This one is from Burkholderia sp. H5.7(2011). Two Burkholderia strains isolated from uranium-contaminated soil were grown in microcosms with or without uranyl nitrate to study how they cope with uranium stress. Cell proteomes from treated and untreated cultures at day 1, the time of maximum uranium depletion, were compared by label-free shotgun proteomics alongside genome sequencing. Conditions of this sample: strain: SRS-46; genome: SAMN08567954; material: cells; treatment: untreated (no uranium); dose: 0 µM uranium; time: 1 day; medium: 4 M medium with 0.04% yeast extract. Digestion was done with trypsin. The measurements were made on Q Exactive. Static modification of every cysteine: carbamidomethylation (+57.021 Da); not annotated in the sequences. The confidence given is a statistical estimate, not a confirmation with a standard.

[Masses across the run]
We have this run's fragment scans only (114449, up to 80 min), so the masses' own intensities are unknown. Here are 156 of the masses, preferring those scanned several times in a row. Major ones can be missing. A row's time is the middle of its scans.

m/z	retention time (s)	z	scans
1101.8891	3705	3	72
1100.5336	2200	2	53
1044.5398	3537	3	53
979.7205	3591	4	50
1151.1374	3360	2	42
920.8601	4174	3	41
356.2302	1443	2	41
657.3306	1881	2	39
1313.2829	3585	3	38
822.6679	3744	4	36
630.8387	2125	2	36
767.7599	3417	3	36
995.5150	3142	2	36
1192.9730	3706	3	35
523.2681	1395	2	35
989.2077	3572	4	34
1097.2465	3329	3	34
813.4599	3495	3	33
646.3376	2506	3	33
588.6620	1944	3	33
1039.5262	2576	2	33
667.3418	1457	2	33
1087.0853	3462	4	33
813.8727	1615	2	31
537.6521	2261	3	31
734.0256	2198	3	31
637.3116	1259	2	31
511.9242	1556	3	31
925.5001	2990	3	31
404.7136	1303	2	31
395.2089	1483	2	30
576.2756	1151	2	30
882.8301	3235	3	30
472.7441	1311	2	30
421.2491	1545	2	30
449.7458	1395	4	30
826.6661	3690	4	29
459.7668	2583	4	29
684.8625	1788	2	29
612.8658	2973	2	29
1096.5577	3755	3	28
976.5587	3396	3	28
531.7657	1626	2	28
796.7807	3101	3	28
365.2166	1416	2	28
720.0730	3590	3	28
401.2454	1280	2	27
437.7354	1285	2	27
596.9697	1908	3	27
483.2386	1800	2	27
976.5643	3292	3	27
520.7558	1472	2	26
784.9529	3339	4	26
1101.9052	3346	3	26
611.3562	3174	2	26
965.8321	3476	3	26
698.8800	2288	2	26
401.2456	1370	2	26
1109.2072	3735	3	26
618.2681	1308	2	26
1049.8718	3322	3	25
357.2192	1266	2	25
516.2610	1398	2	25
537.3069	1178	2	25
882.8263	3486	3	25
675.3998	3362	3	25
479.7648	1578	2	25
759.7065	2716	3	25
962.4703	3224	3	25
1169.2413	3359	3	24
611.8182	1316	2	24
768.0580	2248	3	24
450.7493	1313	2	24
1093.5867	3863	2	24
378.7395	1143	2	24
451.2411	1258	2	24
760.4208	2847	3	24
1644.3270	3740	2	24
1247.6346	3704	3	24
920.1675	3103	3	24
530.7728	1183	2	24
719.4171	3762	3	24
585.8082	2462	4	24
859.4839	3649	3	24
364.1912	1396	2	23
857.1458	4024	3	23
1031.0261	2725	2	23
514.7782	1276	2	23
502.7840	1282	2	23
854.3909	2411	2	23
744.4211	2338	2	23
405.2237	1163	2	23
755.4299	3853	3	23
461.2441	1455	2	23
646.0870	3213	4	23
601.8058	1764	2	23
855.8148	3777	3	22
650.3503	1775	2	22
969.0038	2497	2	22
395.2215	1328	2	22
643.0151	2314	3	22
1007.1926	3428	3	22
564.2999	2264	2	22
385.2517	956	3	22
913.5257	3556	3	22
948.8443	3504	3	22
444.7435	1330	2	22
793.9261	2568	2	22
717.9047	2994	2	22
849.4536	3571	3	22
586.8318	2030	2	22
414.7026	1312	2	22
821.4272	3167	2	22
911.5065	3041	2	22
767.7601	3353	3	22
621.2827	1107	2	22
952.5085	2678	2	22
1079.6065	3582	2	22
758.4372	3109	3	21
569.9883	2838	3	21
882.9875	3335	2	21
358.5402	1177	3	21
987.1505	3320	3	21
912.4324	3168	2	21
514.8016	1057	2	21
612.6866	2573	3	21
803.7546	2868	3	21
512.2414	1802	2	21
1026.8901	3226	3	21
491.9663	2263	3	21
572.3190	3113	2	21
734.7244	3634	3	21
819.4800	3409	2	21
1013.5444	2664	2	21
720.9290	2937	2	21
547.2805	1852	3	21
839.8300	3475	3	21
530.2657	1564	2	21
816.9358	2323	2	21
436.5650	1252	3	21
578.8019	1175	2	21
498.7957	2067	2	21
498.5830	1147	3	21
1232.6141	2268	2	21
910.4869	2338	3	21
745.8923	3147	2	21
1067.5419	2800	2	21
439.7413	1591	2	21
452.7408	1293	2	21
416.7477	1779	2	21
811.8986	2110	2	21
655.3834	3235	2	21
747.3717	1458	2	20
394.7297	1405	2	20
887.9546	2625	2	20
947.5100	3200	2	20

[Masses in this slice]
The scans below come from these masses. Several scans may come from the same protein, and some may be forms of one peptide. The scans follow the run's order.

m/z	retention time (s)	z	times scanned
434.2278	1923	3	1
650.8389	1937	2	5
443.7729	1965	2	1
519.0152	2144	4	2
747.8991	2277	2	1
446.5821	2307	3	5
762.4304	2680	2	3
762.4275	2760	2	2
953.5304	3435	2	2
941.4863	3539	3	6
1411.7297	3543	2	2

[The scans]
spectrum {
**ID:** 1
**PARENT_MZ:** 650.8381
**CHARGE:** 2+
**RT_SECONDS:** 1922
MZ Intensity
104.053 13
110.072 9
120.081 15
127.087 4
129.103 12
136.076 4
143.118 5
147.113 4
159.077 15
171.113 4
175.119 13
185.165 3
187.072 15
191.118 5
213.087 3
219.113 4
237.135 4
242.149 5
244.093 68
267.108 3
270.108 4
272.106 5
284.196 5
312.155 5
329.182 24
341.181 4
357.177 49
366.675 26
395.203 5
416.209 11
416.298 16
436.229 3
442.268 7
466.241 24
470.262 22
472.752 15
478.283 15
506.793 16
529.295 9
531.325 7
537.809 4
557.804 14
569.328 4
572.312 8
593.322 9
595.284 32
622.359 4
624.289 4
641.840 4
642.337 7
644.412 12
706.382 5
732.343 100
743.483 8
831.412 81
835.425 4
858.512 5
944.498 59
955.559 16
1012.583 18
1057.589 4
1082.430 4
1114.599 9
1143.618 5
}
Plausible peptides: {"DAGLLVHEAGYR": "almost certain"}
From: 23S rRNA (uracil(1939)-C(5))-methyltransferase RlmD (rlmD, A0A102HPR6, Burkholderia ubonensis)
Assignments:
* 110.072 = immonium H
* 136.076 = immonium Y
* 143.118 = int GL-CO
* 159.077 = a2
* 171.113 = int GL
* 175.119 = y1
* 187.072 = b2
* 237.135 = int VH
* 242.149 = int AGL
* 244.093 = b3
* 267.108 = int HE
* 284.196 = int GLL
* 329.182 = a4
* 357.177 = b4
* 366.675 = y6++
* 395.203 = y3
* 416.209 = y7++
* 442.268 = a5
* 466.241 = y4
* 470.262 = b5
* 472.752 = y8++
* 529.295 = y9++
* 557.804 = y10++
* 569.328 = b6
* 593.322 = y11++
* 595.284 = y5
* 706.382 = b7
* 732.343 = y6
* 831.412 = y7
* 835.425 = b8
* 944.498 = y8
* 1057.589 = y9
* 1114.599 = y10
Probable second peptide in the scan: GTMGPDVIDIRK, 2+, precursor 651.35. Ions: y1 147.113, y3 416.298, y4 531.325, y5 644.412, y6 743.483, y8 955.559, y9 1012.583, y10 1143.618

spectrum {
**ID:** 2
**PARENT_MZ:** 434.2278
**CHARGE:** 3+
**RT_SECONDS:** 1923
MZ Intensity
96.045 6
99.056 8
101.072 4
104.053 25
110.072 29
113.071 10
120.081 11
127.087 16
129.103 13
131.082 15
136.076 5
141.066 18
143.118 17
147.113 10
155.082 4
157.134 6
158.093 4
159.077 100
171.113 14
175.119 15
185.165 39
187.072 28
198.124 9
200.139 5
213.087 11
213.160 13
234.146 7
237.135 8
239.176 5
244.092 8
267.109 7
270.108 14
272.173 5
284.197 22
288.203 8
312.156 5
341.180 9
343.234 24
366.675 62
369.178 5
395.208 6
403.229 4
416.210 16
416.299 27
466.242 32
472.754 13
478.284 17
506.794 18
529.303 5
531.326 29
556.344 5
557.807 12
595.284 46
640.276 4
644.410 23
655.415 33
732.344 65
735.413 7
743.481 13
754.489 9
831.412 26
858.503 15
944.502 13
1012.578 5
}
The same neutral mass as scan 1, at another charge and at about the same time. The peaks in common include scan 1's y5, y6, y6++, y7, y7++, y8, y8++ and y10++.
Plausible peptides: {"DAGLLVHEAGYR": "almost certain"}
From: 23S rRNA (uracil(1939)-C(5))-methyltransferase RlmD (rlmD, A0A102HPR6, Burkholderia ubonensis)
Assignments:
* 110.072 = immonium H
* 136.076 = immonium Y
* 143.118 = int GL-CO
* 158.093 = y1-NH3
* 159.077 = a2
* 171.113 = int GL
* 175.119 = y1
* 185.165 = int LV-CO
* 187.072 = b2
* 213.160 = int LV
* 237.135 = int VH
* 244.092 = b3
* 267.109 = int HE
* 284.197 = int GLL
* 366.675 = y6++
* 395.208 = y3
* 416.210 = y7++
* 466.242 = y4
* 472.754 = y8++
* 557.807 = y10++
* 595.284 = y5
* 732.344 = y6
* 831.412 = y7
* 944.502 = y8
Probable second peptide in the scan: GTMGPDVIDIRK, 3+, precursor 434.57. Ions: y1 147.113, y3 416.299, y4 531.326, y5 644.410, y6 743.481, y7 858.503, y9 1012.578

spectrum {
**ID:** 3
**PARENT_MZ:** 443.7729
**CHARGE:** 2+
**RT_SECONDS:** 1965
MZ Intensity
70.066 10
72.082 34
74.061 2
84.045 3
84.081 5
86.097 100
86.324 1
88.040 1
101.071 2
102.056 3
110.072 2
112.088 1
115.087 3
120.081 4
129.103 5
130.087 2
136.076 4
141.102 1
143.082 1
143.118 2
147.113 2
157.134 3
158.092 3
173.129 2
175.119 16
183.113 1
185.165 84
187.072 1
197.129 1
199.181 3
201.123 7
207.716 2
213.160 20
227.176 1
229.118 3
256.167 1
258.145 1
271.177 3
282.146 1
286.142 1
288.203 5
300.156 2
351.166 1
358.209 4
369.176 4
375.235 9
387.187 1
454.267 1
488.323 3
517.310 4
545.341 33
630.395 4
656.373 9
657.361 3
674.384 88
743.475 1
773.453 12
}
Plausible peptides: {"LVEGLSIR": "almost certain"}
From: 23S rRNA (uracil(1939)-C(5))-methyltransferase RlmD (rlmD, A0A102HPR6, Burkholderia ubonensis)
Assignments:
* 72.082 = immonium V
* 84.045 = immonium E-H2O
* 86.097 = immonium L/I
* 102.056 = immonium E
* 112.088 = immonium R-NH3
* 158.092 = y1-NH3
* 173.129 = int LS-CO
* 175.119 = y1
* 183.113 = int LS-H2O
* 185.165 = a2
* 187.072 = int EG
* 201.123 = int LS
* 213.160 = b2
* 229.118 = int VE
* 258.145 = int GLS
* 271.177 = y2-NH3
* 282.146 = int EGL-H2O
* 286.142 = int VEG
* 288.203 = y2
* 300.156 = int EGL
* 358.209 = y3-NH3
* 375.235 = y3
* 387.187 = int EGLS
* 488.323 = y4
* 545.341 = y5
* 656.373 = y6-H2O
* 657.361 = y6-NH3
* 674.384 = y6
* 773.453 = y7

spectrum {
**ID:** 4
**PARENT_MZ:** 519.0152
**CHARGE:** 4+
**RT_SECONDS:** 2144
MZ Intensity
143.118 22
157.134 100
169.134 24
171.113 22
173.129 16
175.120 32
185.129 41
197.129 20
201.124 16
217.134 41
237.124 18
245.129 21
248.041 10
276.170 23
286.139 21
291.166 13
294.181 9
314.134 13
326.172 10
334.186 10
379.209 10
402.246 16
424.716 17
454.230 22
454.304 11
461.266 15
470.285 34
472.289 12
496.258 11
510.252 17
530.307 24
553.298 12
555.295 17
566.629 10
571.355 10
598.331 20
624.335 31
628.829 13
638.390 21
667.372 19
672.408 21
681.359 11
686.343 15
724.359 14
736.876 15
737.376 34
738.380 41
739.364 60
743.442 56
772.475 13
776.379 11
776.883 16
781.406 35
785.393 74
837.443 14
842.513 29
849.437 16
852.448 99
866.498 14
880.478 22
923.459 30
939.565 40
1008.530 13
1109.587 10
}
Plausible peptides: {"MPFKPTDFTQVNHQINR": "almost certain"}
From: 23S rRNA (uracil(1939)-C(5))-methyltransferase RlmD (rlmD, A0A102HPR6, Burkholderia ubonensis)
Assignments:
* 175.120 = y1
* 314.134 = int PTD
* 334.186 = y5++
* 379.209 = int HQI
* 402.246 = y3
* 496.258 = y8-NH3++
* 530.307 = y4
* 555.295 = y9++
* 566.629 = y14+++
* 628.829 = y10++
* 667.372 = y5
* 686.343 = y11++
* 736.876 = y12++
* 776.379 = y13-H2O++
* 776.883 = y13-NH3++
* 781.406 = y6
* 785.393 = y13++
* 849.437 = y14++
* 880.478 = y7
* 1008.530 = y8
* 1109.587 = y9

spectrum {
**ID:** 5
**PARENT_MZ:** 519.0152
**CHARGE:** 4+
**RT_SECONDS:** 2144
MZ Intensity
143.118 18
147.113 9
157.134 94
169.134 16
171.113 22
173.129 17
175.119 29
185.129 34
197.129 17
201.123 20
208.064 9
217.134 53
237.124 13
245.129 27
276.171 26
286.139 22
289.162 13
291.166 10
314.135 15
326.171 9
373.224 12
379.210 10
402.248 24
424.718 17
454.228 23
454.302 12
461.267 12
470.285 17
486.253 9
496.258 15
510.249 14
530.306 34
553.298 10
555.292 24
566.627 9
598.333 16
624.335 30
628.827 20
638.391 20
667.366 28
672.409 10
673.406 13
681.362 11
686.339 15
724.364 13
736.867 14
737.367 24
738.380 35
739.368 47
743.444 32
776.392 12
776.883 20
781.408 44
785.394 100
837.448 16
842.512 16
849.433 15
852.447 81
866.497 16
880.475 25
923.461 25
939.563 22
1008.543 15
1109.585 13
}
Same precursor as scan 4 and at about the same time. Shared peaks include that scan's y9, y9++, y10++, y11++, y12++, y13++, y14++ and y14+++.
Plausible peptides: {"MPFKPTDFTQVNHQINR": "almost certain"}
From: 23S rRNA (uracil(1939)-C(5))-methyltransferase RlmD (rlmD, A0A102HPR6, Burkholderia ubonensis)
Assignments:
* 175.119 = y1
* 289.162 = y2
* 314.135 = int PTD
* 373.224 = int PFK
* 379.210 = int HQI
* 402.248 = y3
* 486.253 = b4-H2O
* 496.258 = y8-NH3++
* 530.306 = y4
* 555.292 = y9++
* 566.627 = y14+++
* 628.827 = y10++
* 667.366 = y5
* 686.339 = y11++
* 736.867 = y12++
* 737.367 = y12++ M+1
* 776.392 = y13-H2O++
* 776.883 = y13-NH3++
* 781.408 = y6
* 785.394 = y13++
* 849.433 = y14++
* 880.475 = y7
* 1008.543 = y8
* 1109.585 = y9

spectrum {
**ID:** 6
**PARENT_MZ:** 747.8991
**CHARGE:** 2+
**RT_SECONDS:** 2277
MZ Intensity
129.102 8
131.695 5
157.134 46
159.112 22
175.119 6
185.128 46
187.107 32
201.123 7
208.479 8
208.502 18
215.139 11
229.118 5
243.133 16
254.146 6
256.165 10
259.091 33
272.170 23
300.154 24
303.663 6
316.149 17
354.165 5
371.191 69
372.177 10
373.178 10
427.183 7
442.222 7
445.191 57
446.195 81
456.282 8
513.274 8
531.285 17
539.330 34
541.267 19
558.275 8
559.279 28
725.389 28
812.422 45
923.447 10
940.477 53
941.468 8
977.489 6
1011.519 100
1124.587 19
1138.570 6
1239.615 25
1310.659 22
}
Plausible peptides: {"ALADIAQSGEGPLPR": "almost certain"}
From: 23S rRNA (uracil(1939)-C(5))-methyltransferase RlmD (rlmD, A0A102HPR6, Burkholderia ubonensis)
Assignments:
* 157.134 = a2
* 175.119 = y1
* 185.128 = b2
* 201.123 = int DI-CO
* 229.118 = int DI
* 256.165 = b3
* 272.170 = y2
* 300.154 = int LAD
* 371.191 = b4
* 539.330 = y5
* 725.389 = y7
* 812.422 = y8
* 923.447 = y9-NH3
* 940.477 = y9
* 1011.519 = y10
* 1124.587 = y11
* 1239.615 = y12
* 1310.659 = y13

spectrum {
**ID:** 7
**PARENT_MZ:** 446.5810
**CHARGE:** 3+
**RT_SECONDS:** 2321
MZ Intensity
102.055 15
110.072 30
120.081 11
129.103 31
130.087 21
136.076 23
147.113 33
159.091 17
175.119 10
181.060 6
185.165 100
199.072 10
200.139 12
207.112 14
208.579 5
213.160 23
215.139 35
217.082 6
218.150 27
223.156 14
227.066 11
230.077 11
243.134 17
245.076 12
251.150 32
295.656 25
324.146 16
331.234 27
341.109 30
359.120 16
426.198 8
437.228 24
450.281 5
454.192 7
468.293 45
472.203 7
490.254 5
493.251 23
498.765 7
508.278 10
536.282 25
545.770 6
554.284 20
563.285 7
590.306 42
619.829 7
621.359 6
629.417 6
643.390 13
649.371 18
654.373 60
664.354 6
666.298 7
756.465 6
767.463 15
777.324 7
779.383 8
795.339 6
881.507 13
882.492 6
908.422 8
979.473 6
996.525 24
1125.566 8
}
Plausible peptides: {"VLEDNLWHLAK": "almost certain"}
From: a variant or close relative of 23S rRNA (uracil(1939)-C(5))-methyltransferase RlmD (rlmD, A0A102HPR6, Burkholderia ubonensis)
Assignments:
* 102.055 = immonium E
* 110.072 = immonium H
* 129.103 = y1-H2O
* 130.087 = y1-NH3
* 147.113 = y1
* 159.091 = immonium W
* 185.165 = a2
* 200.139 = y2-H2O
* 213.160 = b2
* 215.139 = int LE-CO
* 217.082 = int ED-CO
* 218.150 = y2
* 227.066 = int ED-H2O
* 230.077 = int DN
* 243.134 = int LE
* 245.076 = int ED
* 324.146 = int WH
* 331.234 = y3
* 341.109 = int EDN-H2O
* 359.120 = int EDN
* 437.228 = int LWH
* 450.281 = y4-H2O
* 468.293 = y4
* 472.203 = int LEDN
* 490.254 = y8-NH3++
* 498.765 = y8++
* 554.284 = y9-H2O++
* 563.285 = y9++
* 619.829 = y10++
* 654.373 = y5
* 767.463 = y6
* 881.507 = y7
* 996.525 = y8
* 1125.566 = y9
Probable second peptide in the scan: HLDAVLVPGGFGR, 3+, precursor 446.58. Ions: y1 175.119, b2 251.150, y5 493.251, b5 536.282, y6 590.306, b6 649.371

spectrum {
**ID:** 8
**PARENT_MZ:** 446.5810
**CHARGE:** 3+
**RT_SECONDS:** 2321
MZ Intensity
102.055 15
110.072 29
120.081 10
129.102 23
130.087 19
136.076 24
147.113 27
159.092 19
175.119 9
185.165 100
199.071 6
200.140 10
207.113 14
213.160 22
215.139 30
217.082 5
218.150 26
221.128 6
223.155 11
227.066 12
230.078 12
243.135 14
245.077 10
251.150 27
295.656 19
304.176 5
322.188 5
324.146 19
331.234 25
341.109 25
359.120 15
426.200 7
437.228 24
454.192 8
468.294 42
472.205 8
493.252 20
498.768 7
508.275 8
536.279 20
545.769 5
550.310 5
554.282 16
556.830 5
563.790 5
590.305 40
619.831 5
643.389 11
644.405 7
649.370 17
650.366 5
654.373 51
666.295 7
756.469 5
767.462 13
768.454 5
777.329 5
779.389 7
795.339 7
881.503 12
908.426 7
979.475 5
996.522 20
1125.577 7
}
The same precursor as scan 7 and at about the same time. The peaks in common include that scan's y4, y5, y6, y7, y8, y8++, y9 and y10++.
Plausible peptides: {"VLEDNLWHLAK": "almost certain"}
From: a variant or close relative of 23S rRNA (uracil(1939)-C(5))-methyltransferase RlmD (rlmD, A0A102HPR6, Burkholderia ubonensis)
Assignments:
* 102.055 = immonium E
* 110.072 = immonium H
* 129.102 = y1-H2O
* 130.087 = y1-NH3
* 147.113 = y1
* 159.092 = immonium W
* 185.165 = a2
* 200.140 = y2-H2O
* 213.160 = b2
* 215.139 = int LE-CO
* 217.082 = int ED-CO
* 218.150 = y2
* 223.155 = int HL-CO
* 227.066 = int ED-H2O
* 230.078 = int DN
* 243.135 = int LE
* 245.077 = int ED
* 251.150 = int HL
* 322.188 = int HLA
* 324.146 = int WH
* 331.234 = y3
* 341.109 = int EDN-H2O
* 359.120 = int EDN
* 437.228 = int LWH
* 468.294 = y4
* 472.205 = int LEDN
* 498.768 = y8++
* 554.282 = y9-H2O++
* 619.831 = y10++
* 654.373 = y5
* 767.462 = y6
* 881.503 = y7
* 996.522 = y8
* 1125.577 = y9

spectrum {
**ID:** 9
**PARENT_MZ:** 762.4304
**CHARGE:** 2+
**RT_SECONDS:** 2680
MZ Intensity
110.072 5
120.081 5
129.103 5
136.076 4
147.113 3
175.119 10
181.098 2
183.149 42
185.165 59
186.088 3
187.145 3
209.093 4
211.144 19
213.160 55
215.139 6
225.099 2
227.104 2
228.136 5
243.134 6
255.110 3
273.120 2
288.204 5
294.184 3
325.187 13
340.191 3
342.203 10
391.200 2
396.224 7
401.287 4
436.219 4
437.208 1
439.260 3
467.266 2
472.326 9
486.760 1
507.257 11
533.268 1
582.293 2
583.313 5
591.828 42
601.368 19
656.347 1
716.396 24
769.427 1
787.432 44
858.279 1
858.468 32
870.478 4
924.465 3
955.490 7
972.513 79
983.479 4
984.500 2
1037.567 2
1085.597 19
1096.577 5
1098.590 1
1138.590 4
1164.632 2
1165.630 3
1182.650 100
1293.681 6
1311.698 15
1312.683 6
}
Plausible peptides: {"VLEPINAADEALLR": "almost certain"}
From: 23S rRNA (uracil(1939)-C(5))-methyltransferase RlmD (rlmD, A0A102HPR6, Burkholderia ubonensis)
Assignments:
* 175.119 = y1
* 183.149 = int PI-CO
* 185.165 = a2
* 186.088 = int NA
* 209.093 = int EP-H2O
* 211.144 = int PI
* 213.160 = b2
* 215.139 = int LE-CO
* 227.104 = int EP
* 228.136 = int IN
* 243.134 = int LE
* 288.204 = y2
* 325.187 = int PIN
* 342.203 = b3
* 396.224 = int PINA
* 401.287 = y3
* 439.260 = b4
* 467.266 = int PINAA
* 472.326 = y4
* 486.760 = y9++
* 582.293 = int PINAAD
* 583.313 = y11-NH3++
* 591.828 = y11++
* 601.368 = y5
* 656.347 = y12++
* 716.396 = y6
* 769.427 = y7-H2O
* 787.432 = y7
* 858.468 = y8
* 955.490 = y9-NH3
* 972.513 = y9
* 1085.597 = y10
* 1164.632 = y11-H2O
* 1165.630 = y11-NH3
* 1182.650 = y11
* 1293.681 = y12-H2O
* 1311.698 = y12

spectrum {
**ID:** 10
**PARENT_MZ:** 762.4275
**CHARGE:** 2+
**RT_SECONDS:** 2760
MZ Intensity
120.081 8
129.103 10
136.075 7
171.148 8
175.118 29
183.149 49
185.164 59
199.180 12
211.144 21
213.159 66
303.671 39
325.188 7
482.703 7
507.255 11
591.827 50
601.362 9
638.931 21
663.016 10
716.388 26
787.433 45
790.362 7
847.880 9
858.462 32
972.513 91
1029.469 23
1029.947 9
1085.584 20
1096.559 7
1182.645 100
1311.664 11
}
The same precursor as scan 9. The peaks in common include that scan's y5, y6, y7, y8, y9, y10, y11 and y11++.
Plausible peptides: {"VLEPINAADEALLR": "almost certain"}
From: 23S rRNA (uracil(1939)-C(5))-methyltransferase RlmD (rlmD, A0A102HPR6, Burkholderia ubonensis)
Assignments:
* 175.118 = y1
* 183.149 = int PI-CO
* 185.164 = a2
* 211.144 = int PI
* 213.159 = b2
* 325.188 = int PIN
* 591.827 = y11++
* 601.362 = y5
* 716.388 = y6
* 787.433 = y7
* 858.462 = y8
* 972.513 = y9
* 1085.584 = y10
* 1182.645 = y11

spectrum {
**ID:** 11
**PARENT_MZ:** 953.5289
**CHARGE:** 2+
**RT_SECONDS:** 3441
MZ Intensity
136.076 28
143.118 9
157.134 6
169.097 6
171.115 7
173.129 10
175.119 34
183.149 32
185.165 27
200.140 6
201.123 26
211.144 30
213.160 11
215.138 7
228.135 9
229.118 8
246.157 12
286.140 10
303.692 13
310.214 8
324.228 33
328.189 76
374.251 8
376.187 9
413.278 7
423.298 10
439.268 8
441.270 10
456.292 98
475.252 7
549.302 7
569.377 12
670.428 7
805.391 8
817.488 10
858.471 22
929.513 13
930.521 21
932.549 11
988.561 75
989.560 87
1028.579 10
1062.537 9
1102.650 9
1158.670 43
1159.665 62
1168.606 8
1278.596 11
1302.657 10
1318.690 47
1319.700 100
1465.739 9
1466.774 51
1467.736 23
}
Plausible peptides: {"VLDLFCGIGNFTLPLAR": "highly likely"}
From: 23S rRNA (uracil(1939)-C(5))-methyltransferase RlmD (rlmD, A0A102HPR6, Burkholderia ubonensis)
Assignments:
* 175.119 = y1
* 185.165 = a2
* 213.160 = b2
* 228.135 = int GIG
* 246.157 = y2
* 324.228 = int LPL
* 328.189 = b3
* 376.187 = int DLF
* 413.278 = a4
* 439.268 = y4-NH3
* 441.270 = b4
* 456.292 = y4
* 569.377 = y5
* 670.428 = y6
* 805.391 = b7
* 817.488 = y7
* 988.561 = y9
* 989.560 = y9 M+1
* 1158.670 = y11
* 1159.665 = y11 M+1
* 1318.690 = y12
* 1465.739 = y13

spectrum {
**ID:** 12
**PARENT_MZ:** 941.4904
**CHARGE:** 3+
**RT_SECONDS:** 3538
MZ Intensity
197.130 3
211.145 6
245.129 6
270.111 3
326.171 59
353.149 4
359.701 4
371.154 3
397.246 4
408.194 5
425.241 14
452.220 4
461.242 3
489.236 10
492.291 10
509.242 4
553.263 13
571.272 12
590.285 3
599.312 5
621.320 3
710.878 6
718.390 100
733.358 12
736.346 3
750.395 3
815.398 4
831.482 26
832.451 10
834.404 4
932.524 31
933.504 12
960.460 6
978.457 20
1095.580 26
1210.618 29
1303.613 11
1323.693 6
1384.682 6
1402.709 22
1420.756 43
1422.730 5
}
Plausible peptides: {"GPDTVTPFYPLDVPLDYTLPEFGIR": "almost certain"}
From: 23S rRNA (uracil(1939)-C(5))-methyltransferase RlmD (rlmD, A0A102HPR6, Burkholderia ubonensis)
Assignments:
* 197.130 = int VP
* 211.145 = int PL
* 245.129 = int PF
* 270.111 = b3
* 326.171 = int PLD
* 353.149 = b4-H2O
* 359.701 = y6++
* 371.154 = b4
* 408.194 = int PFY
* 425.241 = int PLDV
* 452.220 = b5-H2O
* 489.236 = int YPLD
* 492.291 = y4
* 509.242 = int TPFY
* 553.263 = b6-H2O
* 571.272 = b6
* 590.285 = int PLDYT
* 710.878 = y12++
* 718.390 = y6
* 733.358 = int PFYPLD
* 815.398 = b8
* 831.482 = y7
* 932.524 = y8
* 960.460 = b9-H2O
* 978.457 = b9
* 1095.580 = y9
* 1210.618 = y10
* 1303.613 = b12
* 1323.693 = y11
* 1384.682 = b13-H2O
* 1402.709 = b13
* 1420.756 = y12

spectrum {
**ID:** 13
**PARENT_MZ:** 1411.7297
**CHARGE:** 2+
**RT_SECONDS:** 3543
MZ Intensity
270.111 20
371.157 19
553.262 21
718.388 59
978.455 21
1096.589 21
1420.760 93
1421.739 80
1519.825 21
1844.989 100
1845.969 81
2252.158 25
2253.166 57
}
Same neutral mass as scan 12, at another charge and at about the same time. The peaks in common include that scan's b3, b4, b9, y6 and y12.
Plausible peptides: {"GPDTVTPFYPLDVPLDYTLPEFGIR": "highly likely"}
From: 23S rRNA (uracil(1939)-C(5))-methyltransferase RlmD (rlmD, A0A102HPR6, Burkholderia ubonensis)
Assignments:
* 270.111 = b3
* 371.157 = b4
* 553.262 = b6-H2O
* 718.388 = y6
* 978.455 = b9
* 1420.760 = y12
* 1519.825 = y13
* 1844.989 = y16
* 2252.158 = y19
* 2253.166 = y19 M+1

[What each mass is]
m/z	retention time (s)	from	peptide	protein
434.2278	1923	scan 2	DAGLLVHEAGYR	rlmD
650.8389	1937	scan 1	DAGLLVHEAGYR	rlmD
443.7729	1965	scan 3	LVEGLSIR	rlmD
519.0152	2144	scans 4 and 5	MPFKPTDFTQVNHQINR	rlmD
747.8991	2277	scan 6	ALADIAQSGEGPLPR	rlmD
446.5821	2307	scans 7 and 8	VLEDNLWHLAK	a variant or close relative of rlmD
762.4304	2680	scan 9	VLEPINAADEALLR	rlmD
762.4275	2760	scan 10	VLEPINAADEALLR	rlmD
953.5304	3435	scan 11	VLDLFCGIGNFTLPLAR	rlmD
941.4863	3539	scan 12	GPDTVTPFYPLDVPLDYTLPEFGIR	rlmD
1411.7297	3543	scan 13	GPDTVTPFYPLDVPLDYTLPEFGIR	rlmD

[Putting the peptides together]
- Scans 1, 2, 3, 4, 5, 6, 7, 8, 9, 10, 11, 12 and 13: 8 peptides of 23S rRNA (uracil(1939)-C(5))-methyltransferase RlmD (rlmD, A0A102HPR6, Burkholderia ubonensis) or of its close relatives.